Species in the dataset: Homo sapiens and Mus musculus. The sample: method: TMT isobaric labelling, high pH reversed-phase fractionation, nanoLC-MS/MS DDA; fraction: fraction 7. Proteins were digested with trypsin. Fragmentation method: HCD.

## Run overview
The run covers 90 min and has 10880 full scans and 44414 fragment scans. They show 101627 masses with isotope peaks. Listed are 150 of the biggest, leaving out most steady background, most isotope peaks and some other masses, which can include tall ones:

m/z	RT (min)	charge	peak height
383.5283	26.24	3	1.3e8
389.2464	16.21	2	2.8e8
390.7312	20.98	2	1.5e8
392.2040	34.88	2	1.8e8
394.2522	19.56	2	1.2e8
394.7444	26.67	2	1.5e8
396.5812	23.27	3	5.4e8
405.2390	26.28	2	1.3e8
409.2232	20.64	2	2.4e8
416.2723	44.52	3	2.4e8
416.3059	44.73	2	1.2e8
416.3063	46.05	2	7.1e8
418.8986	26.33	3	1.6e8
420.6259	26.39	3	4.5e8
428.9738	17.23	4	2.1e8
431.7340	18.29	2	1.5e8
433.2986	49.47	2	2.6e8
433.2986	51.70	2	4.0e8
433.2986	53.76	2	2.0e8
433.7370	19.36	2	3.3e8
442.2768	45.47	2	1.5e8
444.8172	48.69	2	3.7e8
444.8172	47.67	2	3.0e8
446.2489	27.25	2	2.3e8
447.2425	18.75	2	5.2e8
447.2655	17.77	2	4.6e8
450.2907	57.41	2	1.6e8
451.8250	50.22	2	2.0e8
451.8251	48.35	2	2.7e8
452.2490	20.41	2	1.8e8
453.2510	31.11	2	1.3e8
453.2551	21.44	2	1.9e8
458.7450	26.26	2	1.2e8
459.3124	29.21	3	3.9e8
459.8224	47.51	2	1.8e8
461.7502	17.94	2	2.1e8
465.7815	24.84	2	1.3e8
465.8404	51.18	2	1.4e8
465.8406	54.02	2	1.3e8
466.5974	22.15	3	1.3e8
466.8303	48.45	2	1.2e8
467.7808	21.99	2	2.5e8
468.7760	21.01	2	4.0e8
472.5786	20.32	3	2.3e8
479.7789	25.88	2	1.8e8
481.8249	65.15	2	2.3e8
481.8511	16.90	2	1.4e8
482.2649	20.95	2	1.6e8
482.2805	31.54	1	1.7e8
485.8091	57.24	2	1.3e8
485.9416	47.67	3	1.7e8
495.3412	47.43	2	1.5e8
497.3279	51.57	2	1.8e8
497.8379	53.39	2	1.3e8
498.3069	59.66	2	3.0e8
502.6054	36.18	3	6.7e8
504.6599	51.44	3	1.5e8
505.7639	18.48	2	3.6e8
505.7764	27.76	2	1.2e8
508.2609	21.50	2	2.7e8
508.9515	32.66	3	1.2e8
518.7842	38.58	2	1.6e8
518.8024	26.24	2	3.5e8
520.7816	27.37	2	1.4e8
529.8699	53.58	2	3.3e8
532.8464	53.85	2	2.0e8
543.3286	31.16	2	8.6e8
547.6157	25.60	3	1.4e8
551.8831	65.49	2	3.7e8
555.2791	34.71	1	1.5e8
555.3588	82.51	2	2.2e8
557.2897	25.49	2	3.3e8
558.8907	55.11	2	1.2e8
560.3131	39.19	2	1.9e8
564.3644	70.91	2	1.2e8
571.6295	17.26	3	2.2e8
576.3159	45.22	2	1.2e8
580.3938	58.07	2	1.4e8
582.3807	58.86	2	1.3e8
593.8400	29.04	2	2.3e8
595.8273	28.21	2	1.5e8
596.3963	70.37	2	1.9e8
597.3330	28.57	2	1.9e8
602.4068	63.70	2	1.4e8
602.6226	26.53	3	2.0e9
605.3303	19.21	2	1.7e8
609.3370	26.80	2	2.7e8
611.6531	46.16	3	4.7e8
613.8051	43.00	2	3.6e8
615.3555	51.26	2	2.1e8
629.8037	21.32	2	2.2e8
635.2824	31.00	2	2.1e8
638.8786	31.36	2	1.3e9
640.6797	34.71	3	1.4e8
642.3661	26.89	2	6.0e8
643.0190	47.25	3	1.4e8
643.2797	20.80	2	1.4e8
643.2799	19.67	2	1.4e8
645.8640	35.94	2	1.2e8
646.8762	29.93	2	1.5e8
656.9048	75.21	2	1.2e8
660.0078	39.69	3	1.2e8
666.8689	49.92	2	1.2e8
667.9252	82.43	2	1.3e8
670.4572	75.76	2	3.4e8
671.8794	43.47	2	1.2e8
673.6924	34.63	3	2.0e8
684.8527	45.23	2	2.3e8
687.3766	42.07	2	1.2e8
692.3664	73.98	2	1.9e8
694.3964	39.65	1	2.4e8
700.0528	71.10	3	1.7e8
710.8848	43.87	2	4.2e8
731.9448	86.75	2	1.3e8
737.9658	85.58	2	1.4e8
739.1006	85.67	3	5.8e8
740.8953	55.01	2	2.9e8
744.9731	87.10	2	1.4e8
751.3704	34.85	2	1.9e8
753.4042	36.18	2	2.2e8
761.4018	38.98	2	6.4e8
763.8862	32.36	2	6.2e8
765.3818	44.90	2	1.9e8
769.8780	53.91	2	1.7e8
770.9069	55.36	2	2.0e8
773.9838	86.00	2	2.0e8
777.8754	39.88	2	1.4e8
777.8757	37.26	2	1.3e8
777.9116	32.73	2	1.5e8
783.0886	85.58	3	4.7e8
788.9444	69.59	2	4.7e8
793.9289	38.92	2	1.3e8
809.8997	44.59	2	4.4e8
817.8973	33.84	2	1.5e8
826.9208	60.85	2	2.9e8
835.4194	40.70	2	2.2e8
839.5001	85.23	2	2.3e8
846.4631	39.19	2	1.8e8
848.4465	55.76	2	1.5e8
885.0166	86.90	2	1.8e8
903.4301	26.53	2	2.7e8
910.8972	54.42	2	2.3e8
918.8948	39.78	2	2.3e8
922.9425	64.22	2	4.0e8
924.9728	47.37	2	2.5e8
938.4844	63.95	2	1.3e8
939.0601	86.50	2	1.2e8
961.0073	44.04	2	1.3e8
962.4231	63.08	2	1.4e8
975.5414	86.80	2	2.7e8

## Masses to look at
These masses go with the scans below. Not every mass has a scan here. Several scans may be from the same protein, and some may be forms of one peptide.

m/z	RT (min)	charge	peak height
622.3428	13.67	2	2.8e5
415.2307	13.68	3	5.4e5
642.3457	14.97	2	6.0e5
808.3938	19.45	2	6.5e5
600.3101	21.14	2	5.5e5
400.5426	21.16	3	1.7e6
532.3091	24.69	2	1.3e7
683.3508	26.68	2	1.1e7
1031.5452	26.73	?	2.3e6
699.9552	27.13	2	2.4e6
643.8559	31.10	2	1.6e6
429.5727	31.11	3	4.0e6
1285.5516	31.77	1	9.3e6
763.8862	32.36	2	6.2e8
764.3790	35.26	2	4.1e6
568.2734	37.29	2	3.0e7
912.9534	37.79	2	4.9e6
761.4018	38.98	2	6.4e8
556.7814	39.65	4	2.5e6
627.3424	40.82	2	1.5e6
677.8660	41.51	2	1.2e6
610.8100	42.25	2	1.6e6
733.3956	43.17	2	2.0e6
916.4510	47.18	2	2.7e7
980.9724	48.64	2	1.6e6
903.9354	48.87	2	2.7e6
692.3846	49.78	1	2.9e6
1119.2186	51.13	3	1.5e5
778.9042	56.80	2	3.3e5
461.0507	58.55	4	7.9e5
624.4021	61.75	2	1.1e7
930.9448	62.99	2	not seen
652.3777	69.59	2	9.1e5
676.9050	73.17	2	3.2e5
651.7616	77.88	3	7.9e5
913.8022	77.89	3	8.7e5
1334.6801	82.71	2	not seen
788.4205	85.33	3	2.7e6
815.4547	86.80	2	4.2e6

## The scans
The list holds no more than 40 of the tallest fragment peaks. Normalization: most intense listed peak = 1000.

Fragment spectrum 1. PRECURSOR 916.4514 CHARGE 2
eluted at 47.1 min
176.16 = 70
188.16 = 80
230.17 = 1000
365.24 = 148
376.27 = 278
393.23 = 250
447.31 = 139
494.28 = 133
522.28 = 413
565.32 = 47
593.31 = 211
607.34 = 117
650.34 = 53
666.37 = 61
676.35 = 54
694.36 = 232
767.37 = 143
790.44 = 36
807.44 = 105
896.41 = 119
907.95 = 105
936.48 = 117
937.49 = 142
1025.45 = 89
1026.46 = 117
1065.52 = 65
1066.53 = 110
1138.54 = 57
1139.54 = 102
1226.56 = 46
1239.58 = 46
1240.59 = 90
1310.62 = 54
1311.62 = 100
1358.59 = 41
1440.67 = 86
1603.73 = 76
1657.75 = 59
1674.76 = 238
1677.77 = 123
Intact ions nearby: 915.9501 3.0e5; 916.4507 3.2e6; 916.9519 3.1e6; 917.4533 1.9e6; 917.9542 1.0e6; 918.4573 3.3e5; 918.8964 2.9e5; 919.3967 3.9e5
Annotation: 376.27 (y1), 447.31 (y2), 607.34 (y3), 767.37 (y4), 896.41 (y5), 1025.45 (y6), 1138.54 (y7), 1239.58 (y8), 1310.62 (y9), 393.23 (b1), 522.28 (b2), 593.31 (b3), 694.36 (b4), 807.44 (b5), 936.48 (b6), 1065.52 (b7), 676.35 (b4-H2O), 365.24 (a1), 494.28 (a2), 565.32 (a3), 666.37 (a4), 907.95 (precursor-NH3++), 230.17 (cleaved tag)
Call: (tmt)-YEATLEEC(cam)C(cam)AK(tmt) (confident)
Protein: Albumin (ALB, P02769, Bos taurus), a common contaminant

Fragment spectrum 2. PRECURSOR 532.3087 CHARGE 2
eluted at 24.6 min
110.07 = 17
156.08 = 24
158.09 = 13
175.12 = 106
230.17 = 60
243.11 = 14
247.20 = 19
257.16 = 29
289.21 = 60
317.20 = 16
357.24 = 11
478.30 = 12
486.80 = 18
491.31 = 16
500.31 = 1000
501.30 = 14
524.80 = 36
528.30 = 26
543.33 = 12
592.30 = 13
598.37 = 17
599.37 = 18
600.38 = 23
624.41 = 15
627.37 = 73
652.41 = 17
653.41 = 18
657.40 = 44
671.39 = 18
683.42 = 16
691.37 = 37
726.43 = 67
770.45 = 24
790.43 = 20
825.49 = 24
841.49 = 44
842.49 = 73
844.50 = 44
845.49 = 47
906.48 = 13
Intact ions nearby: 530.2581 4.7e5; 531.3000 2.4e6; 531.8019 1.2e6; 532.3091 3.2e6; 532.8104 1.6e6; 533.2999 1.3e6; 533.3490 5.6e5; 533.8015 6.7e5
Annotation: 175.12 (y1), 600.38 (y6), 317.20 (b1), 592.30 (b4), 691.37 (b5), 790.43 (b6), 158.09 (y1-NH3), 257.16 (y2-NH3), 683.42 (y7-CH4SO), 528.30 (b4-CH4SO), 627.37 (b5-CH4SO), 726.43 (b6-CH4SO), 289.21 (a1), 500.31 (precursor-CH4SO++), 230.17 (cleaved tag)
Call: (tmt)-SM(ox)AGVVVR (fairly confident)
Protein: Heterogeneous nuclear ribonucleoprotein M (Hnrnpm, Q9D0E1)

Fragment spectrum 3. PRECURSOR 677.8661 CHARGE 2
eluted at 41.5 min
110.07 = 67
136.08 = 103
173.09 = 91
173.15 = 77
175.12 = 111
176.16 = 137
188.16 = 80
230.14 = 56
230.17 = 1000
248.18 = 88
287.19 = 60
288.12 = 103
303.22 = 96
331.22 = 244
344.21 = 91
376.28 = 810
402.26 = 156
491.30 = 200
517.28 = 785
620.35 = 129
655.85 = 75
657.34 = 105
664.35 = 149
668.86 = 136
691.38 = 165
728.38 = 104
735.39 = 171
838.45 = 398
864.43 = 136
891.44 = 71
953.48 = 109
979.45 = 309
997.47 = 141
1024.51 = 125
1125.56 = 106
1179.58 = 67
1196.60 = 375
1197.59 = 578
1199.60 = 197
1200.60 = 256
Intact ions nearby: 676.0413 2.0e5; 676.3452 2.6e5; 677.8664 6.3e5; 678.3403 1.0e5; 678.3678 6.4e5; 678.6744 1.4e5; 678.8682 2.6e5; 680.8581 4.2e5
Annotation: 376.28 (y1), 491.30 (y2), 620.35 (y3), 691.38 (y4), 838.45 (y5), 953.48 (y6), 1024.51 (y7), 331.22 (b1), 402.26 (b2), 517.28 (b3), 664.35 (b4), 735.39 (b5), 864.43 (b6), 979.45 (b7), 303.22 (a1), 668.86 (precursor-H2O++), 230.17 (cleaved tag)
Call: (tmt)-TADFAEDK(tmt) (confident)
Protein: Albumin (ALB, P02769, Bos taurus), a common contaminant

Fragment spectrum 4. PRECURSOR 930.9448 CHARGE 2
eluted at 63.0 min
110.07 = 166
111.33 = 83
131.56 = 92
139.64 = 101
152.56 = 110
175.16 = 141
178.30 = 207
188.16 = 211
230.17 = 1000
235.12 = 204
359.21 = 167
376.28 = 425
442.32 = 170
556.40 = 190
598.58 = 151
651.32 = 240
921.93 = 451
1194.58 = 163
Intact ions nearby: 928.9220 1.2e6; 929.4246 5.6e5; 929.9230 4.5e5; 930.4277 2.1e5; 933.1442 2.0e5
Annotation: -
Call: not identified

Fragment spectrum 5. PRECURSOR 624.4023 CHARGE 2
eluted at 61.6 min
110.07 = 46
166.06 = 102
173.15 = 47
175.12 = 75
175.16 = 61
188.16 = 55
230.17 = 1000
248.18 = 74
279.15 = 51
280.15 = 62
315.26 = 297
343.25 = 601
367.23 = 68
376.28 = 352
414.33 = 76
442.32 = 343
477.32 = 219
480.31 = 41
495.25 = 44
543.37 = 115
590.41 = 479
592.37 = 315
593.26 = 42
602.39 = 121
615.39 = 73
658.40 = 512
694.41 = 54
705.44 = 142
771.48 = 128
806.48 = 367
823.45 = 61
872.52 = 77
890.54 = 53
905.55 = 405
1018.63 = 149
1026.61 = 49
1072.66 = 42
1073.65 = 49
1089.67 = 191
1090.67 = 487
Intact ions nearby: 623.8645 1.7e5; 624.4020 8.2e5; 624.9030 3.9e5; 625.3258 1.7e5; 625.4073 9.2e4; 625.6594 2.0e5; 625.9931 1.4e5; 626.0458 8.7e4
Annotation: 376.28 (y1), 477.32 (y2), 590.41 (y3), 705.44 (y4), 806.48 (y5), 905.55 (y6), 343.25 (b1), 442.32 (b2), 543.37 (b3), 658.40 (b4), 771.48 (b5), 872.52 (b6), 315.26 (a1), 414.33 (a2), 615.39 (precursor-H2O++), 230.17 (cleaved tag)
Call: (tmt)-LVTDLTK(tmt) (confident)
Protein: Albumin (ALB, P02769, Bos taurus), a common contaminant

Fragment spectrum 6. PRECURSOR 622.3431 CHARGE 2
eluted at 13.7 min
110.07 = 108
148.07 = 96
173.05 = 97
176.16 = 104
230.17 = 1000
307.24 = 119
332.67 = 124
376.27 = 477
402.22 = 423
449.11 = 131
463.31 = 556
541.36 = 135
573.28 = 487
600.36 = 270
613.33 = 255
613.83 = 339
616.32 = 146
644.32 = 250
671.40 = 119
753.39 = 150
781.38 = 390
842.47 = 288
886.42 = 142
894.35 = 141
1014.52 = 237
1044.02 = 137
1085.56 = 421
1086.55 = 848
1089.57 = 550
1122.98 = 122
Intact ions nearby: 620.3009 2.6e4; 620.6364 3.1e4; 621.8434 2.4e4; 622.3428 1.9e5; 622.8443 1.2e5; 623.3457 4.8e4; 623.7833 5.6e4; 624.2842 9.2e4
Annotation: 376.27 (y1), 463.31 (y2), 600.36 (y3), 671.40 (y4), 842.47 (y6), 402.22 (b2), 573.28 (b4), 644.32 (b5), 781.38 (b6), 616.32 (a5), 613.83 (precursor-NH3++), 110.07 (imm. H), 230.17 (cleaved tag)
Call: (tmt)-GDGNAHSK(tmt) (confident)
Protein: Pumilio homolog 3 (Pum3, Q8BKS9)

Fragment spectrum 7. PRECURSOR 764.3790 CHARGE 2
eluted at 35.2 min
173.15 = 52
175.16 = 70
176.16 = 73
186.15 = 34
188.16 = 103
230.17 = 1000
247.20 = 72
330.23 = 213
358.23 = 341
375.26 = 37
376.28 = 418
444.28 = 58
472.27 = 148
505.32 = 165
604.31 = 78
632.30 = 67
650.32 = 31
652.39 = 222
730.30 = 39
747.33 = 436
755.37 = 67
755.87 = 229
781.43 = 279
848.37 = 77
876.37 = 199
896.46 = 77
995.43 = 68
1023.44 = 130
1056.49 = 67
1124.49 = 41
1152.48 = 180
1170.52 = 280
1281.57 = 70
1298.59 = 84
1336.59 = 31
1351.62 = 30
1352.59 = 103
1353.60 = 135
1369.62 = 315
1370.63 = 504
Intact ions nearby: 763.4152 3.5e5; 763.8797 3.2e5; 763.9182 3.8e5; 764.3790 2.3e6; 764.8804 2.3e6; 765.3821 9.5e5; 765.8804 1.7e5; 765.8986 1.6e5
Annotation: 376.28 (y1), 505.32 (y2), 652.39 (y3), 781.43 (y4), 896.46 (y5), 1056.49 (y6), 358.23 (b1), 472.27 (b2), 632.30 (b3), 747.33 (b4), 876.37 (b5), 1023.44 (b6), 1152.48 (b7), 730.30 (b4-NH3), 330.23 (a1), 444.28 (a2), 604.31 (a3), 848.37 (a5), 1124.49 (a7), 755.37 (precursor-H2O++), 755.87 (precursor-NH3++), 230.17 (cleaved tag)
Call: (tmt)-QNC(cam)DQ(deam)FEK(tmt) (confident)
Protein: Albumin (ALB, P02769, Bos taurus), a common contaminant

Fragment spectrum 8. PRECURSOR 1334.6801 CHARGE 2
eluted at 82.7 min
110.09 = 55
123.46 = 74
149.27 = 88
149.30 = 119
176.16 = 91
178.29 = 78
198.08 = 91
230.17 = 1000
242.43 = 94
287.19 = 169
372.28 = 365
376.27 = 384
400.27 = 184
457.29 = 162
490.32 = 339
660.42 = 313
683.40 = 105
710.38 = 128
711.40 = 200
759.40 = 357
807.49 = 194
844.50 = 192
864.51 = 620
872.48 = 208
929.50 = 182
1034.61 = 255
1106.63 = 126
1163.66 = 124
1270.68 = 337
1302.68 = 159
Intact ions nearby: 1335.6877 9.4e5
Annotation: 376.27 (y1), 490.32 (y2), 660.42 (y4), 807.49 (y5), 864.51 (y6), 1034.61 (y8), 1163.66 (y9), 287.19 (b1), 400.27 (b2), 457.29 (b3), 759.40 (b6), 872.48 (b7), 929.50 (b8), 372.28 (a2), 1302.68 (precursor-CH4SO++), 230.17 (cleaved tag)
Call: (tmt)-GIGMGNIGPAGM(ox)GM(ox)EGIGFGINK(tmt) (tentative); or (tmt)-GIGMGNLGPAGM(ox)GM(ox)EGIGFGINK(tmt) (tentative)
Protein: Heterogeneous nuclear ribonucleoprotein M (Hnrnpm, Q9D0E1)

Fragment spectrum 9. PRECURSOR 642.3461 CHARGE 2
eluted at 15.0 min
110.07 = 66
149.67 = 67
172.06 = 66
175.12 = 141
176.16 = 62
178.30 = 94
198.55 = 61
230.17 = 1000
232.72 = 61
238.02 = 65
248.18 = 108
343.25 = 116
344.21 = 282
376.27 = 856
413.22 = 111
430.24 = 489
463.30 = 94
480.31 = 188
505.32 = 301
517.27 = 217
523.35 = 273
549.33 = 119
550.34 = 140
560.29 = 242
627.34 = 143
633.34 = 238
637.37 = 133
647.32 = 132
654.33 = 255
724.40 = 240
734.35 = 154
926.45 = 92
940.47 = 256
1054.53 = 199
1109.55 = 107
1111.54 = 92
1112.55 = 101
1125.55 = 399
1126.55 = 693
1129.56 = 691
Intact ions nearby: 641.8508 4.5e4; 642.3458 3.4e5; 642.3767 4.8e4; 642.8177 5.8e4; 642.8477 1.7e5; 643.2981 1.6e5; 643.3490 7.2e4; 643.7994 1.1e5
Annotation: 376.27 (y1), 463.30 (y2), 550.34 (y3), 637.37 (y4), 724.40 (y5), 940.47 (y7), 344.21 (b1), 560.29 (b3), 647.32 (b4), 734.35 (b5), 633.34 (precursor-H2O++), 230.17 (cleaved tag)
Call: (tmt)-NSESSSSK(tmt) (confident)
Protein: Pumilio homolog 3 (Pum3, Q8BKS9) (or a close relative)

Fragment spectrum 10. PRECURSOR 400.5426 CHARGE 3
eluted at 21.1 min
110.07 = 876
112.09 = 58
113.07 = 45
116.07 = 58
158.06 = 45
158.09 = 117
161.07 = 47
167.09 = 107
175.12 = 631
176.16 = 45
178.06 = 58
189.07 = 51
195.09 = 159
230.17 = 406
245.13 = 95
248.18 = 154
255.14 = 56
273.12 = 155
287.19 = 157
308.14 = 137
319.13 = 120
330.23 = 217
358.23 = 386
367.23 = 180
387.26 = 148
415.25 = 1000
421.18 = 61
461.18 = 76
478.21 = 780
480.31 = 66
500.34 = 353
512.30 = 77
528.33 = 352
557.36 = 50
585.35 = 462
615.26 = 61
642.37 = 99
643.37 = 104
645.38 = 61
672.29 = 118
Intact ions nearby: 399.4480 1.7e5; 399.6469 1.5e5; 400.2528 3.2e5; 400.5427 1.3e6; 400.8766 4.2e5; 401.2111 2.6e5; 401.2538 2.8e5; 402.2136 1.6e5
Annotation: 175.12 (y1), 421.18 (y3), 478.21 (y4), 615.26 (y5), 308.14 (y5++), 672.29 (y6), 287.19 (b1), 358.23 (b2), 415.25 (b3), 528.33 (b4), 585.35 (b5), 158.09 (y1-NH3), 273.12 (y2-NH3), 461.18 (y4-NH3), 330.23 (a2), 387.26 (a3), 500.34 (a4), 557.36 (a5), 161.07 (internal GM-CO), 167.09 (internal GH-CO), 189.07 (internal GM), 195.09 (internal GH), 110.07 (imm. H), 112.09 (imm. R-NH3), 230.17 (cleaved tag)
Call: (tmt)-GAGLGHGMDR (confident)
Protein: Heterogeneous nuclear ribonucleoprotein M (Hnrnpm, Q9D0E1)

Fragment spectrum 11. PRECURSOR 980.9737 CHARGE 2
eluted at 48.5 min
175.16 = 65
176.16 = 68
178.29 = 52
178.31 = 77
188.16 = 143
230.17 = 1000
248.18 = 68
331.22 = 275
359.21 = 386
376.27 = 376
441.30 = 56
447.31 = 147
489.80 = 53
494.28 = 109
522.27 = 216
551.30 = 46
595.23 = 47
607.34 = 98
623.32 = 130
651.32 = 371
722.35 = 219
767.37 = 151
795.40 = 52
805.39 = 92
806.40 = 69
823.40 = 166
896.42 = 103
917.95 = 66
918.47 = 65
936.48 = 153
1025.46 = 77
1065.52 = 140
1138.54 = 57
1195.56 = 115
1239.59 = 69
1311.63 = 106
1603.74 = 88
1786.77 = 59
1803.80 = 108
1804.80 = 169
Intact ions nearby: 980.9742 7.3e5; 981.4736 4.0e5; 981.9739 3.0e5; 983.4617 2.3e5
Compared with scan 1, this peptide measures about 129.04 Da heavier. Recurring here: that scan's y1, y2, y3, y4, y5, y6, y7 and y8. Moved by the same mass: scan 1's b1 to 522.27 (b2 here), b2 to 651.32 (b3 here), b3 to 722.35 (b4 here), b4 to 823.40 (b5 here), b5 to 936.48 (b6 here).
Annotation: 376.27 (y1), 447.31 (y2), 607.34 (y3), 767.37 (y4), 896.42 (y5), 1025.46 (y6), 1138.54 (y7), 1239.59 (y8), 359.21 (b1), 522.27 (b2), 651.32 (b3), 722.35 (b4), 823.40 (b5), 936.48 (b6), 1065.52 (b7), 805.39 (b5-H2O), 918.47 (b6-H2O), 331.22 (a1), 494.28 (a2), 623.32 (a3), 795.40 (a5), 230.17 (cleaved tag)
Call: (tmt)-EYEATLEEC(cam)C(cam)AK(tmt) (confident)
Protein: Albumin (ALB, P02769, Bos taurus), a common contaminant

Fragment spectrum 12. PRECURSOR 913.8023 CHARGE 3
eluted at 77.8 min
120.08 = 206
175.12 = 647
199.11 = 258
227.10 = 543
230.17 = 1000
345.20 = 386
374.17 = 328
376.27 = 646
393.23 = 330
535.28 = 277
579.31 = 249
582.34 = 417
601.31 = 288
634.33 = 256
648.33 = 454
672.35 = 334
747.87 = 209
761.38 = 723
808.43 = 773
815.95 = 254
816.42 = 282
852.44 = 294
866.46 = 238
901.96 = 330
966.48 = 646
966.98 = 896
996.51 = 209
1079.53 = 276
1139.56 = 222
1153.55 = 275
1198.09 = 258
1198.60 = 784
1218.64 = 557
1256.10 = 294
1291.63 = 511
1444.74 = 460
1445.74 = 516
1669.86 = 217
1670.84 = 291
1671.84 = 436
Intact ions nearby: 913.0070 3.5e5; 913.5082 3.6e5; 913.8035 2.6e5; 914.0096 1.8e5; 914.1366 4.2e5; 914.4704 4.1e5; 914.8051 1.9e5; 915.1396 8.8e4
Annotation: 175.12 (y1), 582.34 (y4), 808.43 (y6), 1218.64 (y10), 1444.74 (y12), 1670.84 (y14), 1198.09 (y23++), 345.20 (b1), 601.31 (b5), 672.35 (b6), 535.28 (b10++), 648.33 (b12++), 761.38 (b14++), 866.46 (b16++), 901.96 (b17++), 966.48 (b18++), 1079.53 (b20++), 199.11 (internal PE-CO), 227.10 (internal PE), 374.17 (internal PEF), 120.08 (imm. F), 230.17 (cleaved tag), 966.98 (b18++ isotope), 1445.74 (y12 isotope), 1671.84 (y14 isotope)
Call: (tmt)-DGGAAASGPRPEPEPLAEPEFIFR (confident)
Protein: E3 ubiquitin-protein ligase RNF169 (Rnf169, E9Q7F2)

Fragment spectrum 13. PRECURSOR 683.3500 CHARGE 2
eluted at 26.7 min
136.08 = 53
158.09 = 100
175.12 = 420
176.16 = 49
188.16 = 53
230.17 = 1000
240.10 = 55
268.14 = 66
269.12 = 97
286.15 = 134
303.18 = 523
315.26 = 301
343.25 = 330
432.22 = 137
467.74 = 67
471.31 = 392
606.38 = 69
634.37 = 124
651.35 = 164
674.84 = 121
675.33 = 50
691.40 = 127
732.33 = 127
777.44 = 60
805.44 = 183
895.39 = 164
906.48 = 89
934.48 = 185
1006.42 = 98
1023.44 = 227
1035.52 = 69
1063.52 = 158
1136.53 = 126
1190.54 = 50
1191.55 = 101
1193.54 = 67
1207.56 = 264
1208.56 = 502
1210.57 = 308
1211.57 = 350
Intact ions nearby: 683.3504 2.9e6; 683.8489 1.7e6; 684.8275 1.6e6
Annotation: 175.12 (y1), 303.18 (y2), 432.22 (y3), 732.33 (y6), 895.39 (y7), 1023.44 (y8), 343.25 (b1), 471.31 (b2), 634.37 (b3), 691.40 (b4), 805.44 (b5), 934.48 (b6), 1063.52 (b7), 158.09 (y1-NH3), 286.15 (y2-NH3), 1006.42 (y8-NH3), 315.26 (a1), 606.38 (a3), 777.44 (a5), 906.48 (a6), 1035.52 (a7), 674.84 (precursor-NH3++), 136.08 (imm. Y), 230.17 (cleaved tag)
Call: (tmt)-IQYGNEEQR (confident)
Protein: Pumilio homolog 3 (Pum3, Q8BKS9)

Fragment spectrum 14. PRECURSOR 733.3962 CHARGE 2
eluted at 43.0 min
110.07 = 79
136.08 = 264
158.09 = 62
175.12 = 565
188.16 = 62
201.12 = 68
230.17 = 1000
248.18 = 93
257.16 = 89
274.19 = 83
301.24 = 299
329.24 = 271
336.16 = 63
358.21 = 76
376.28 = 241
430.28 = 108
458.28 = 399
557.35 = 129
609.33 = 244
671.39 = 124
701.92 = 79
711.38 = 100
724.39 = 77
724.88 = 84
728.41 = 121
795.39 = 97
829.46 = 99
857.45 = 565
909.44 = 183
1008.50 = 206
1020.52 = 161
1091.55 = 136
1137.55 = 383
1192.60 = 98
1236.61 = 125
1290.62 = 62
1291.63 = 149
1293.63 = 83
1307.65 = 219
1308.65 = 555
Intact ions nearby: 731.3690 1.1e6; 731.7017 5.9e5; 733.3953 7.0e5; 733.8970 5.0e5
Annotation: 175.12 (y1), 274.19 (y2), 609.33 (y5), 795.39 (y7), 909.44 (y8), 1008.50 (y9), 1137.55 (y10), 329.24 (b1), 458.28 (b2), 557.35 (b3), 671.39 (b4), 728.41 (b5), 857.45 (b6), 1020.52 (b7), 1091.55 (b8), 1192.60 (b9), 158.09 (y1-NH3), 257.16 (y2-NH3), 358.21 (y3-NH3), 711.38 (b5-NH3), 301.24 (a1), 430.28 (a2), 829.46 (a6), 724.39 (precursor-H2O++), 724.88 (precursor-NH3++), 201.12 (internal TV), 136.08 (imm. Y), 230.17 (cleaved tag)
Call: (tmt)-VEVNGEYATVR (confident)
Protein: Tubulin-specific chaperone E (Tbce, Q8CIV8)

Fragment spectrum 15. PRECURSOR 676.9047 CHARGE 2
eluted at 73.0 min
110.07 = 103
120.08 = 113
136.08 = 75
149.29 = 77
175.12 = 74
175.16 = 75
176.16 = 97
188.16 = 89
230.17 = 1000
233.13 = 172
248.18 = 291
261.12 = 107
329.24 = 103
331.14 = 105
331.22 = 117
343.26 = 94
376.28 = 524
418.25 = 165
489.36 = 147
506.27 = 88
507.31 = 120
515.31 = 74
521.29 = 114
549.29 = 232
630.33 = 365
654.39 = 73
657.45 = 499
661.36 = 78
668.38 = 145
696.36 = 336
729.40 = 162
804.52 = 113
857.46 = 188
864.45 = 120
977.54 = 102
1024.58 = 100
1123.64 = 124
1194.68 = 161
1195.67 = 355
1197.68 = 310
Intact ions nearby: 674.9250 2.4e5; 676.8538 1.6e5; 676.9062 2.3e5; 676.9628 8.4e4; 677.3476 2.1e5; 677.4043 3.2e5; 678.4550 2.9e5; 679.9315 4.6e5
Annotation: 376.28 (y1), 489.36 (y2), 657.45 (y4), 804.52 (y5), 331.22 (b1), 418.25 (b2), 549.29 (b3), 696.36 (b4), 864.45 (b6), 977.54 (b7), 521.29 (a3), 120.08 (imm. F), 230.17 (cleaved tag)
Call: (tmt)-TSMFPALK(tmt) (confident)
Protein: Tubulin-specific chaperone E (Tbce, Q8CIV8)

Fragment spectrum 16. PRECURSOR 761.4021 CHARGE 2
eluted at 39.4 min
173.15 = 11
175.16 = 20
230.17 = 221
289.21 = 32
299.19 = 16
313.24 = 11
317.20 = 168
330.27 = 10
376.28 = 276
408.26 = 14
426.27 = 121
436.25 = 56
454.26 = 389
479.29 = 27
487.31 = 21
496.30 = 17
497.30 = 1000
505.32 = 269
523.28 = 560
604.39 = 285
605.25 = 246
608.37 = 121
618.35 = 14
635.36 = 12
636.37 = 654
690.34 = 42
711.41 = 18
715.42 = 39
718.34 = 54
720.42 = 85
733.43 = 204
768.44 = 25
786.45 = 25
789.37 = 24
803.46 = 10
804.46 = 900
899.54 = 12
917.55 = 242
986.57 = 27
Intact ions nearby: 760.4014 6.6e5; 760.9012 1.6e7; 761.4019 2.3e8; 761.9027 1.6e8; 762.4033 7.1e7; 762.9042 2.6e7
Annotation: 376.28 (y1), 505.32 (y2), 604.39 (y3), 733.43 (y4), 804.46 (y5), 917.55 (y6), 317.20 (b1), 454.26 (b2), 605.25 (b3), 718.34 (b4), 789.37 (b5), 487.31 (y2-H2O), 715.42 (y4-H2O), 786.45 (y5-H2O), 899.54 (y6-H2O), 436.25 (b2-H2O), 289.21 (a1), 426.27 (a2), 690.34 (a4), 230.17 (cleaved tag)
Call: (tmt)-SHC(triox)IAEVEK(tmt) (fairly confident)
Protein: Albumin (ALB, P02769, Bos taurus), a common contaminant

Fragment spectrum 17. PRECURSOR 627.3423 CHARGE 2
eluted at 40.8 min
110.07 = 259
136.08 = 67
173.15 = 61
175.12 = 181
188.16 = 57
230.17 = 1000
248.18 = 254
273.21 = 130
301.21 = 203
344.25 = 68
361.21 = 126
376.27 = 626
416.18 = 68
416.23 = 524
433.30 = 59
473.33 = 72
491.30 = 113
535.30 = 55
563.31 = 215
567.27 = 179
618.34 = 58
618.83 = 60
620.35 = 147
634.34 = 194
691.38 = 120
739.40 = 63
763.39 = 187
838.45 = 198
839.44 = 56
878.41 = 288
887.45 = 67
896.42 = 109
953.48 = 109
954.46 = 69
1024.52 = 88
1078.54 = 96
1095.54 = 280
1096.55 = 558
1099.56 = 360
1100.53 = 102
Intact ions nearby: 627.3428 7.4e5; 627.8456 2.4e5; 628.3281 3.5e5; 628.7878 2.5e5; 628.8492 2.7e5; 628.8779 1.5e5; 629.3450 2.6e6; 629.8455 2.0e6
Relative to scan 3, the neutral mass is about 101.05 Da lighter. The peaks in common include scan 3's y1, y2, y3, y4, y5 and y6. Moved by the same mass: scan 3's b2 to 301.21 (b1 here), b3 to 416.23 (b2 here), b4 to 563.31 (b3 here), b5 to 634.34 (b4 here), b6 to 763.39 (b5 here).
Annotation: 376.27 (y1), 491.30 (y2), 620.35 (y3), 691.38 (y4), 838.45 (y5), 953.48 (y6), 301.21 (b1), 416.23 (b2), 563.31 (b3), 634.34 (b4), 763.39 (b5), 878.41 (b6), 273.21 (a1), 535.30 (a3), 618.34 (precursor-H2O++), 618.83 (precursor-NH3++), 230.17 (cleaved tag)
Call: (tmt)-ADFAEDK(tmt) (confident)
Protein: Albumin (ALB, P02769, Bos taurus), a common contaminant

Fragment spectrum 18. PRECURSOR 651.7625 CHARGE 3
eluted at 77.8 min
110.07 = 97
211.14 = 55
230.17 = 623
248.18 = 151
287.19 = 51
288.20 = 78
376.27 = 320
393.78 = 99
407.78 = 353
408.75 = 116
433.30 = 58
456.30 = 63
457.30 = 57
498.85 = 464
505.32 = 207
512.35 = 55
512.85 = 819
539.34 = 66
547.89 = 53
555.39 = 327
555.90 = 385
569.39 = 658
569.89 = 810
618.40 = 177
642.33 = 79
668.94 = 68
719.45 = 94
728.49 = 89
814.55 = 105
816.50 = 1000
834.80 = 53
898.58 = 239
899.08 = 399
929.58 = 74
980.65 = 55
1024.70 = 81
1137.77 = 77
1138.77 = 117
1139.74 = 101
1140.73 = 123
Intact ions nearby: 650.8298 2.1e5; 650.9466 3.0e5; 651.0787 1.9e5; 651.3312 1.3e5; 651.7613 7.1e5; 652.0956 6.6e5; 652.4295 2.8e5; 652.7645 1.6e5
Annotation: 376.27 (y1), 505.32 (y2), 618.40 (y3), 719.45 (y4), 816.50 (y5), 408.75 (y5++), 929.58 (y6), 1139.74 (y8), 287.19 (b1), 457.30 (b3), 814.55 (b4), 407.78 (b4++), 456.30 (b5++), 1024.70 (b6), 512.85 (b6++), 1137.77 (b7), 569.39 (b7++), 211.14 (internal PL), 230.17 (cleaved tag), 569.89 (b7++ isotope), 1140.73 (y8 isotope)
Call: (tmt)-GGLK(tmt)PLIPTLEK(tmt) (confident)
Protein: Pumilio homolog 3 (Pum3, Q8BKS9)

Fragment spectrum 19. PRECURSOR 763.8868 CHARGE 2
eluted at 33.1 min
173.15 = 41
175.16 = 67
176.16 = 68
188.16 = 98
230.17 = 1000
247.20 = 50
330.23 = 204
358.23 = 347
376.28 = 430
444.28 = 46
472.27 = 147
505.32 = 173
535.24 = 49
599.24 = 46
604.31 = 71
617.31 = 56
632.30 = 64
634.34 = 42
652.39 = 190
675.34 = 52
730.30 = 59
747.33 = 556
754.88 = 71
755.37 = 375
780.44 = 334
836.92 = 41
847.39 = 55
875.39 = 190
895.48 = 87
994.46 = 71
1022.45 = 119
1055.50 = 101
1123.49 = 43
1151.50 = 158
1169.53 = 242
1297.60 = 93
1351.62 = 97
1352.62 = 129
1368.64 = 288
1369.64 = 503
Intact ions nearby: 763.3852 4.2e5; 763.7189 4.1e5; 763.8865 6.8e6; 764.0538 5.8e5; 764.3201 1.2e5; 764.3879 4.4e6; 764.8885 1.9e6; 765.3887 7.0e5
Against scan 7, the neutral mass is about 0.98 Da lighter. Shared peaks include scan 7's b1, b2, b3, b4, y1, y2 and y3. Moved by the same mass: scan 7's b5 to 875.39, b6 to 1022.45, b7 to 1151.50, y4 to 780.44, y5 to 895.48.
Annotation: 376.28 (y1), 505.32 (y2), 652.39 (y3), 780.44 (y4), 895.48 (y5), 1055.50 (y6), 358.23 (b1), 472.27 (b2), 632.30 (b3), 747.33 (b4), 875.39 (b5), 1022.45 (b6), 1151.50 (b7), 730.30 (b4-NH3), 330.23 (a1), 444.28 (a2), 604.31 (a3), 847.39 (a5), 994.46 (a6), 754.88 (precursor-H2O++), 755.37 (precursor-NH3++), 230.17 (cleaved tag)
Call: (tmt)-QNC(cam)DQFEK(tmt) (confident)
Protein: Albumin (ALB, P02769, Bos taurus), a common contaminant

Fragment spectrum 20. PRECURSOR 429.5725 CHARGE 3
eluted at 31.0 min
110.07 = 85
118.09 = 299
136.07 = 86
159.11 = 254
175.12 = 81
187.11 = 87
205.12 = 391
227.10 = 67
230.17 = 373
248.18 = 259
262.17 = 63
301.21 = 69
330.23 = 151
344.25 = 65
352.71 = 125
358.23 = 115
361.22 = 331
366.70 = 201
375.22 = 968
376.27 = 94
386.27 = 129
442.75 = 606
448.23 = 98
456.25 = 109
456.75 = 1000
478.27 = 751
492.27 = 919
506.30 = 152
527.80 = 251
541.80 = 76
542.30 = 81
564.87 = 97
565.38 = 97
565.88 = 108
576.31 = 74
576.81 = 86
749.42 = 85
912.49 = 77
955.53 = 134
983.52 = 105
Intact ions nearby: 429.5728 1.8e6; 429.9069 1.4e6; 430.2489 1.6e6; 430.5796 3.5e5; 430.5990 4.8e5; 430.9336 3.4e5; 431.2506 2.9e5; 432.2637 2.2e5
Annotation: 118.09 (y1), 205.12 (y2), 386.27 (b1), 262.17 (b2++), 749.42 (b4), 375.22 (b4++), 912.49 (b5), 456.75 (b5++), 983.52 (b6), 492.27 (b6++), 541.80 (b7++), 187.11 (y2-H2O), 506.30 (b2-NH3), 366.70 (b4-NH3++), 448.23 (b5-NH3++), 576.31 (b8-H2O++), 955.53 (a6), 227.10 (internal PE), 110.07 (imm. H), 136.07 (imm. Y), 230.17 (cleaved tag), 542.30 (b7++ isotope), 576.81 (b8-H2O++ isotope)
Call: (tmt)-RHPEYAVSV (confident)
Protein: Albumin (ALB, P02769, Bos taurus), a common contaminant

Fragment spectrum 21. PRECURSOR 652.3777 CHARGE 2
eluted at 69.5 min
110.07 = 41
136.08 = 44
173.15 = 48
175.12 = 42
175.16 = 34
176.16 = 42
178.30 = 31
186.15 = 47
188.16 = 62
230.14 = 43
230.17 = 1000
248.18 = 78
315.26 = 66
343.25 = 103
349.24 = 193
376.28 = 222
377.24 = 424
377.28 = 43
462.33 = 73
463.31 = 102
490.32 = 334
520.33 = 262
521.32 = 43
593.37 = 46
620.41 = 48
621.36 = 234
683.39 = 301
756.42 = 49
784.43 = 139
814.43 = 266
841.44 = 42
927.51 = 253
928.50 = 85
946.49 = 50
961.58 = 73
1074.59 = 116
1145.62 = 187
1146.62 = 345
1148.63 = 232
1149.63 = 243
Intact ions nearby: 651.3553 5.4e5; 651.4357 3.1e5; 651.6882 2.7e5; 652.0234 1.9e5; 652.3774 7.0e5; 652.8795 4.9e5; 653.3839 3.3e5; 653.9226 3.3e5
Annotation: 376.28 (y1), 463.31 (y2), 520.33 (y3), 683.39 (y4), 814.43 (y5), 927.51 (y6), 377.24 (b1), 490.32 (b2), 621.36 (b3), 784.43 (b4), 841.44 (b5), 349.24 (a1), 462.33 (a2), 593.37 (a3), 136.08 (imm. Y), 230.17 (cleaved tag)
Call: (tmt)-FLMYGSK(tmt) (confident)
Protein: Pumilio homolog 3 (Pum3, Q8BKS9)

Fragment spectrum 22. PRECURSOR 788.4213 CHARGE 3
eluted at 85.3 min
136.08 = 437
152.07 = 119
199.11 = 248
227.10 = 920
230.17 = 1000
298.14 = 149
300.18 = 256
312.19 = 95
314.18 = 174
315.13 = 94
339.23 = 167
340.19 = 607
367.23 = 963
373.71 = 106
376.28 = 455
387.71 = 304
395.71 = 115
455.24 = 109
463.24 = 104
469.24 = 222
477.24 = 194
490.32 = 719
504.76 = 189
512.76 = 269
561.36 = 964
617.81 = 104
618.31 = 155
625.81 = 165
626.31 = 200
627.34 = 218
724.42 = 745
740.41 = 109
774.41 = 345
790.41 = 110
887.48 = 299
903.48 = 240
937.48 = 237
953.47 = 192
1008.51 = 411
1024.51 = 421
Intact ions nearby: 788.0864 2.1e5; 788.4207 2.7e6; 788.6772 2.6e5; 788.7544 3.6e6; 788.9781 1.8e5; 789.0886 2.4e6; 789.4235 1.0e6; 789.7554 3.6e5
Annotation: 376.28 (y1), 490.32 (y2), 561.36 (y3), 724.42 (y4), 887.48 (y5), 367.23 (b1), 627.34 (b3), 314.18 (b3++), 774.41 (b4), 387.71 (b4++), 937.48 (b5), 469.24 (b5++), 1008.51 (b6), 504.76 (b6++), 625.81 (b8++), 339.23 (a1), 136.08 (imm. Y), 230.17 (cleaved tag), 626.31 (b8++ isotope)
Call: (tmt)-HPYFYAP(ox)ELLYYANK(tmt) (leaning)
Protein: Albumin (ALB, P02769, Bos taurus), a common contaminant, if the peptide is right

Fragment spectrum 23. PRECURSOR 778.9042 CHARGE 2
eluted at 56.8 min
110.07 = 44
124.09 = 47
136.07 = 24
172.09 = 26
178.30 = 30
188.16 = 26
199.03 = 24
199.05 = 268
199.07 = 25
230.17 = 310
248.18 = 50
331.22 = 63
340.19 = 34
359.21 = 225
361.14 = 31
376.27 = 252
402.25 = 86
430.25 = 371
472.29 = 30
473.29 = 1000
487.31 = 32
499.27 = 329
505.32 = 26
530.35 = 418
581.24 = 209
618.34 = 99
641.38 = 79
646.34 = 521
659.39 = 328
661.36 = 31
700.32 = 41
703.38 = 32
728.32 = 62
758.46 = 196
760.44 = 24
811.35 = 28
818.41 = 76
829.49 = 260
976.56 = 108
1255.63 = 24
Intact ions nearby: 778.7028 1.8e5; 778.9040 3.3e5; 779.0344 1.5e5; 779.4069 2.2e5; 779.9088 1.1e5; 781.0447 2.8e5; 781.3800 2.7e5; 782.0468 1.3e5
Annotation: 376.27 (y1), 530.35 (y3), 659.39 (y4), 758.46 (y5), 829.49 (y6), 976.56 (y7), 359.21 (b1), 430.25 (b2), 581.24 (b3), 728.32 (b4), 641.38 (y4-H2O), 331.22 (a1), 402.25 (a2), 230.17 (cleaved tag)
Call: (tmt)-EAC(triox)FAVEGPK(tmt) (fairly confident)
Protein: Albumin (ALB, P02769, Bos taurus), a common contaminant

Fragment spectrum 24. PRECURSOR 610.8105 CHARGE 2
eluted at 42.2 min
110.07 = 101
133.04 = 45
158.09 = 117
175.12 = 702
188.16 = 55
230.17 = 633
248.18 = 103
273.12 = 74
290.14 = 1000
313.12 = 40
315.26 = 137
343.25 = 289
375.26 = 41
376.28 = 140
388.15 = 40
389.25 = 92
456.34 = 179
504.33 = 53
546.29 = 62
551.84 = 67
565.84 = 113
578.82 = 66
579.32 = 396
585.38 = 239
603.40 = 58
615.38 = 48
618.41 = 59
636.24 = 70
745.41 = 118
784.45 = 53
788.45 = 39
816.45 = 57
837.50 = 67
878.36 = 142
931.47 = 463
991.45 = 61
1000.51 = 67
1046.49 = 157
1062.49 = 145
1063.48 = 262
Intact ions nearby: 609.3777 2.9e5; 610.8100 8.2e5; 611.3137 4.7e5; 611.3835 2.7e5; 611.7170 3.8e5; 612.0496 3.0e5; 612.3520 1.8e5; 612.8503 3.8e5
Annotation: 175.12 (y1), 290.14 (y2), 636.24 (y5), 878.36 (y7), 343.25 (b1), 456.34 (b2), 585.38 (b3), 745.41 (b4), 816.45 (b5), 931.47 (b6), 1046.49 (b7), 158.09 (y1-NH3), 273.12 (y2-NH3), 388.15 (y3-NH3), 315.26 (a1), 788.45 (a5), 133.04 (imm. C(cam)), 230.17 (cleaved tag)
Call: (tmt)-LLEC(cam)ADDR (confident)
Protein: Albumin (ALB, P02769, Bos taurus), a common contaminant

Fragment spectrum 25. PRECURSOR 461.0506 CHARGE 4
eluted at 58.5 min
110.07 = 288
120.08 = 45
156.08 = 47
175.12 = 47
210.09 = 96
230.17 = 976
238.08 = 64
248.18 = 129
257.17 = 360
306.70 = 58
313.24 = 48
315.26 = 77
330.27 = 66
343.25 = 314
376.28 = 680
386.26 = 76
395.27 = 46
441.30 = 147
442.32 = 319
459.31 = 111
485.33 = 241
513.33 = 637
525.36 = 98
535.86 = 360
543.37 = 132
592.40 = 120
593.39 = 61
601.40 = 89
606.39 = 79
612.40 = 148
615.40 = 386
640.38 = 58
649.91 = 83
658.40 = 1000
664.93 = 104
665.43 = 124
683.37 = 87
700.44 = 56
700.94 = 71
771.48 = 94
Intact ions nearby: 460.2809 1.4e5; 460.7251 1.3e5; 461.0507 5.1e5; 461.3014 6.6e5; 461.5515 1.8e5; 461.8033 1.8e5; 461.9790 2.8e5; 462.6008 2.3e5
Relative to scan 5, the neutral mass is about 593.38 Da heavier. Recurring here: that scan's b1, b2, b3, b4, b5 and y1.
Annotation: 376.28 (y1), 513.33 (y2), 257.17 (y2++), 612.40 (y3), 306.70 (y3++), 485.33 (y4++), 535.86 (y5++), 592.40 (y6++), 395.27 (y6+++), 649.91 (y7++), 700.44 (y8++), 343.25 (b1), 442.32 (b2), 543.37 (b3), 658.40 (b4), 771.48 (b5), 615.40 (b7++), 664.93 (b8++), 525.36 (b3-H2O), 640.38 (b4-H2O), 606.39 (b7-H2O++), 315.26 (a1), 441.30 (internal TK(tmt)-H2O), 459.31 (internal TK(tmt)), 110.07 (imm. H), 230.17 (cleaved tag), 665.43 (b8++ isotope), 700.94 (y8++ isotope)
Call: (tmt)-LVTDLTK(tmt)VHK(tmt) (confident)
Protein: Albumin (ALB, P02769, Bos taurus), a common contaminant

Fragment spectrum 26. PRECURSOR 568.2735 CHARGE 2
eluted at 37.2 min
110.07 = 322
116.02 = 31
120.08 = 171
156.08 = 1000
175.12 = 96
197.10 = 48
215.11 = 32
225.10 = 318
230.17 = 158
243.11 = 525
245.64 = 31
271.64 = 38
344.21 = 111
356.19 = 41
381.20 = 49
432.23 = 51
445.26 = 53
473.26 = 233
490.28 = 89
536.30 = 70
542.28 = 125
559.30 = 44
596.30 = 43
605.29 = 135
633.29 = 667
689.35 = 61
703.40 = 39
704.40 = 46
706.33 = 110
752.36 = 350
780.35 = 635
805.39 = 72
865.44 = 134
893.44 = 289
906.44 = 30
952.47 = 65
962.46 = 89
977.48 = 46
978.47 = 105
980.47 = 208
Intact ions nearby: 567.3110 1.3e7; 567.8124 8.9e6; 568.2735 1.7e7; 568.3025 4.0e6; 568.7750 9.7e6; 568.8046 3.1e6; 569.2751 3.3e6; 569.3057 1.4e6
Annotation: 156.08 (y1), 243.11 (y2), 356.19 (y3), 344.21 (b1), 473.26 (b2), 633.29 (b3), 780.35 (b4), 893.44 (b5), 980.47 (b6), 225.10 (y2-H2O), 962.46 (b6-H2O), 445.26 (a2), 605.29 (a3), 752.36 (a4), 865.44 (a5), 952.47 (a6), 110.07 (imm. H), 120.08 (imm. F), 230.17 (cleaved tag)
Call: (tmt)-NEC(cam)FLSH (confident)
Protein: Albumin (ALB, P02769, Bos taurus), a common contaminant

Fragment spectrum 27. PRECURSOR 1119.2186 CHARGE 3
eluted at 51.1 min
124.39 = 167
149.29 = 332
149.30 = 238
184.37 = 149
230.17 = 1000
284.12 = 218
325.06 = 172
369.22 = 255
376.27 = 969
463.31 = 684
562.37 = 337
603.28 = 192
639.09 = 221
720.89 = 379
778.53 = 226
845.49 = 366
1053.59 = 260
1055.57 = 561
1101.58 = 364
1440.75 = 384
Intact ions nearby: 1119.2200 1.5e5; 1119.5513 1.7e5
Annotation: -
Call: unassigned

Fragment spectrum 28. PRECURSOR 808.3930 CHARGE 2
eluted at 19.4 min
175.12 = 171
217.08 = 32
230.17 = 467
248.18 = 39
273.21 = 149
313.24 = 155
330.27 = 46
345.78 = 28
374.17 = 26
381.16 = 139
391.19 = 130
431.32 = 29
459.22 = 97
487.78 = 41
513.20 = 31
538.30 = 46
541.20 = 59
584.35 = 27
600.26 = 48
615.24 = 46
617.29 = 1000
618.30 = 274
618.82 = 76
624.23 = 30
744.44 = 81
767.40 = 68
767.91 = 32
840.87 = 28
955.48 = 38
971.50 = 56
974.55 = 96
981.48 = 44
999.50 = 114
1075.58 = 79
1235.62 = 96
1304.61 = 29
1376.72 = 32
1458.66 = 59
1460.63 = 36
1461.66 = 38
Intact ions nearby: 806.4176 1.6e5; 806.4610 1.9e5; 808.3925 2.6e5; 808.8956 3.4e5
Annotation: 175.12 (y1), 391.19 (y3), 617.29 (y5), 974.55 (y6), 487.78 (y6++), 1075.58 (y7), 538.30 (y7++), 1235.62 (y8), 618.30 (y8++), 381.16 (b1), 541.20 (b2), 999.50 (b4), 374.17 (y3-NH3), 600.26 (y5-NH3), 624.23 (b3-H2O), 981.48 (b4-H2O), 513.20 (a2), 971.50 (a4), 217.08 (internal ES), 230.17 (cleaved tag)
Call: (tmt)-C(triox)C(cam)TK(tmt)PESER (fairly confident)
Protein: Albumin (ALB, P02769, Bos taurus), a common contaminant

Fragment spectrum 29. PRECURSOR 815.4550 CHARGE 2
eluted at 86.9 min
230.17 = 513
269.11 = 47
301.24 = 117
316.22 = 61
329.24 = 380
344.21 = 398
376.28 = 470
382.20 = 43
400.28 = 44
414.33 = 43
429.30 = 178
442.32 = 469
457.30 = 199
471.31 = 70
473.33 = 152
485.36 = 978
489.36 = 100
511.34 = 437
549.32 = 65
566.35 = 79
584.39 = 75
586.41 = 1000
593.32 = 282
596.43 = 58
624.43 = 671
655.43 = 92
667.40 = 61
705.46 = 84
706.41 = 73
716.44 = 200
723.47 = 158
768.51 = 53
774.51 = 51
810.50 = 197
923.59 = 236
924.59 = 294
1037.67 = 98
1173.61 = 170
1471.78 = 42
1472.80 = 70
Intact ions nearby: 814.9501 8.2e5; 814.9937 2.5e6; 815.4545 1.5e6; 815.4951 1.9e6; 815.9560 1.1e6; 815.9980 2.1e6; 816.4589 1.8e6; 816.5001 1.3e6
Annotation: 376.28 (y1), 566.35 (y2), 667.40 (y3), 1173.61 (y7), 344.21 (b1), 457.30 (b2), 549.32 (y2-NH3), 316.22 (a1), 429.30 (a2), 230.17 (cleaved tag)
Call: (tmt)-NLPFDFTW(kyn)K(tmt) (fairly confident)
Protein: Heterogeneous nuclear ribonucleoprotein M (Hnrnpm, Q9D0E1)

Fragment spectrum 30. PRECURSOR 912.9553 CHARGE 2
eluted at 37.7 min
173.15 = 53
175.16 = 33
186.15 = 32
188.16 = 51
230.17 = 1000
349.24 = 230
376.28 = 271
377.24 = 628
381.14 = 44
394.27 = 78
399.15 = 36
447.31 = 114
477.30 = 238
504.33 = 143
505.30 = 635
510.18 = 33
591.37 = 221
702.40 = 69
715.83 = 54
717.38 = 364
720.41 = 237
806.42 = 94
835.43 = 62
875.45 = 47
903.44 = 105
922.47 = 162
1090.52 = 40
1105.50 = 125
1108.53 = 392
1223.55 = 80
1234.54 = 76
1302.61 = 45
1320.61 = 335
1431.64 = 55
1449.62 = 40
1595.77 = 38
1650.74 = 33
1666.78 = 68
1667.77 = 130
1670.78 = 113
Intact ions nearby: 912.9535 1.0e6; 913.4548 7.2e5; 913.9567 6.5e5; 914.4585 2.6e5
Annotation: 376.28 (y1), 447.31 (y2), 504.33 (y3), 591.37 (y4), 720.41 (y5), 835.43 (y6), 922.47 (y7), 1108.53 (y9), 1223.55 (y10), 1320.61 (y11), 377.24 (b1), 505.30 (b2), 717.38 (b4), 903.44 (b6), 1105.50 (b8), 1234.54 (b9), 1449.62 (b12), 702.40 (y5-H2O), 1090.52 (y9-H2O), 1302.61 (y11-H2O), 715.83 (y12-H2O++), 349.24 (a1), 477.30 (a2), 875.45 (a6), 399.15 (internal PDGE), 230.17 (cleaved tag)
Call: (tmt)-FQPDGESDESGAK(tmt) (confident)
Protein: Pumilio homolog 3 (Pum3, Q8BKS9)

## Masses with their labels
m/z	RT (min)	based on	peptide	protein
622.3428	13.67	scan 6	(tmt)-GDGNAHSK(tmt)	Pum3
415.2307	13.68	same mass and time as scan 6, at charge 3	(tmt)-GDGNAHSK(tmt)	Pum3
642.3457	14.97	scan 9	(tmt)-NSESSSSK(tmt)	Pum3 (or a close relative)
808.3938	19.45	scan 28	(tmt)-C(triox)C(cam)TK(tmt)PESER	ALB of Bos taurus, a contaminant
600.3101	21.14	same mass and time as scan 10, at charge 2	(tmt)-GAGLGHGMDR	Hnrnpm
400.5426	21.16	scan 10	(tmt)-GAGLGHGMDR	Hnrnpm
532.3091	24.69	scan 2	(tmt)-SM(ox)AGVVVR	Hnrnpm
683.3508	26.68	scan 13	(tmt)-IQYGNEEQR	Pum3
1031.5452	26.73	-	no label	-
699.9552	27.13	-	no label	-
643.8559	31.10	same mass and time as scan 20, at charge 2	(tmt)-RHPEYAVSV	ALB of Bos taurus, a contaminant
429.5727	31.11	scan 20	(tmt)-RHPEYAVSV	ALB of Bos taurus, a contaminant
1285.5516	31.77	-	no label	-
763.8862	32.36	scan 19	(tmt)-QNC(cam)DQFEK(tmt)	ALB of Bos taurus, a contaminant
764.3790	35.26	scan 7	(tmt)-QNC(cam)DQ(deam)FEK(tmt)	ALB of Bos taurus, a contaminant
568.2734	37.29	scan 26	(tmt)-NEC(cam)FLSH	ALB of Bos taurus, a contaminant
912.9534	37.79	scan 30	(tmt)-FQPDGESDESGAK(tmt)	Pum3
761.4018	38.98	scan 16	(tmt)-SHC(triox)IAEVEK(tmt)	ALB of Bos taurus, a contaminant
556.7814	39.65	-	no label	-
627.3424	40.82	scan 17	(tmt)-ADFAEDK(tmt)	ALB of Bos taurus, a contaminant
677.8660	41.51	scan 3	(tmt)-TADFAEDK(tmt)	ALB of Bos taurus, a contaminant
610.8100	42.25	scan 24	(tmt)-LLEC(cam)ADDR	ALB of Bos taurus, a contaminant
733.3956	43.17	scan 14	(tmt)-VEVNGEYATVR	Tbce
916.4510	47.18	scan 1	(tmt)-YEATLEEC(cam)C(cam)AK(tmt)	ALB of Bos taurus, a contaminant
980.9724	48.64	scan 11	(tmt)-EYEATLEEC(cam)C(cam)AK(tmt)	ALB of Bos taurus, a contaminant
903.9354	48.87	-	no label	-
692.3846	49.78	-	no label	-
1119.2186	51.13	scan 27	no label	-
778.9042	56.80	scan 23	(tmt)-EAC(triox)FAVEGPK(tmt)	ALB of Bos taurus, a contaminant
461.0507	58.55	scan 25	(tmt)-LVTDLTK(tmt)VHK(tmt)	ALB of Bos taurus, a contaminant
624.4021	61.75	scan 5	(tmt)-LVTDLTK(tmt)	ALB of Bos taurus, a contaminant
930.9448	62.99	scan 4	no label	-
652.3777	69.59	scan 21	(tmt)-FLMYGSK(tmt)	Pum3
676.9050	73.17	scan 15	(tmt)-TSMFPALK(tmt)	Tbce
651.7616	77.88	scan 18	(tmt)-GGLK(tmt)PLIPTLEK(tmt)	Pum3
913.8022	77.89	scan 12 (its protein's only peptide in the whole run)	(tmt)-DGGAAASGPRPEPEPLAEPEFIFR	Rnf169 (rests on one peptide)
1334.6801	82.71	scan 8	(tmt)-GIGMGNIGPAGM(ox)GM(ox)EGIGFGINK(tmt) (I or L uncertain)	Hnrnpm
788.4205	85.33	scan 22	(tmt)-HPYFYAP(ox)ELLYYANK(tmt) (uncertain)	ALB of Bos taurus, a contaminant, if the peptide is right
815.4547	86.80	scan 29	(tmt)-NLPFDFTW(kyn)K(tmt)	Hnrnpm

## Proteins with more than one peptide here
- Scans 1, 3, 5, 7, 11, 16, 17, 19, 20, 23, 24, 25, 26 and 28: 13 peptides of Albumin (ALB, P02769, Bos taurus), a common contaminant. These scans cover residues 123-129, 257-266, 273-280, 310-318, 329-336, 360-368, 375-386, 413-420, 460-468 and 588-597 of its 607 residues. Scan 22 may belong here too.
- Scans 2, 8, 10 and 29: 4 peptides of Heterogeneous nuclear ribonucleoprotein M (Hnrnpm, Q9D0E1). These scans cover residues 224-231, 322-344, 419-428 and 658-666 of its 729 residues.
- Scans 6, 9, 13, 18, 21 and 30: 6 peptides of Pumilio homolog 3 (Pum3, Q8BKS9). These scans cover residues 26-33, 93-105, 186-194, 221-227, 464-471 and 619-630 of its 647 residues. 1 of the peptides could also come from a close relative.
- Scans 14 and 15: 2 peptides of Tubulin-specific chaperone E (Tbce, Q8CIV8). These scans cover residues 14-24 and 304-311 of its 524 residues.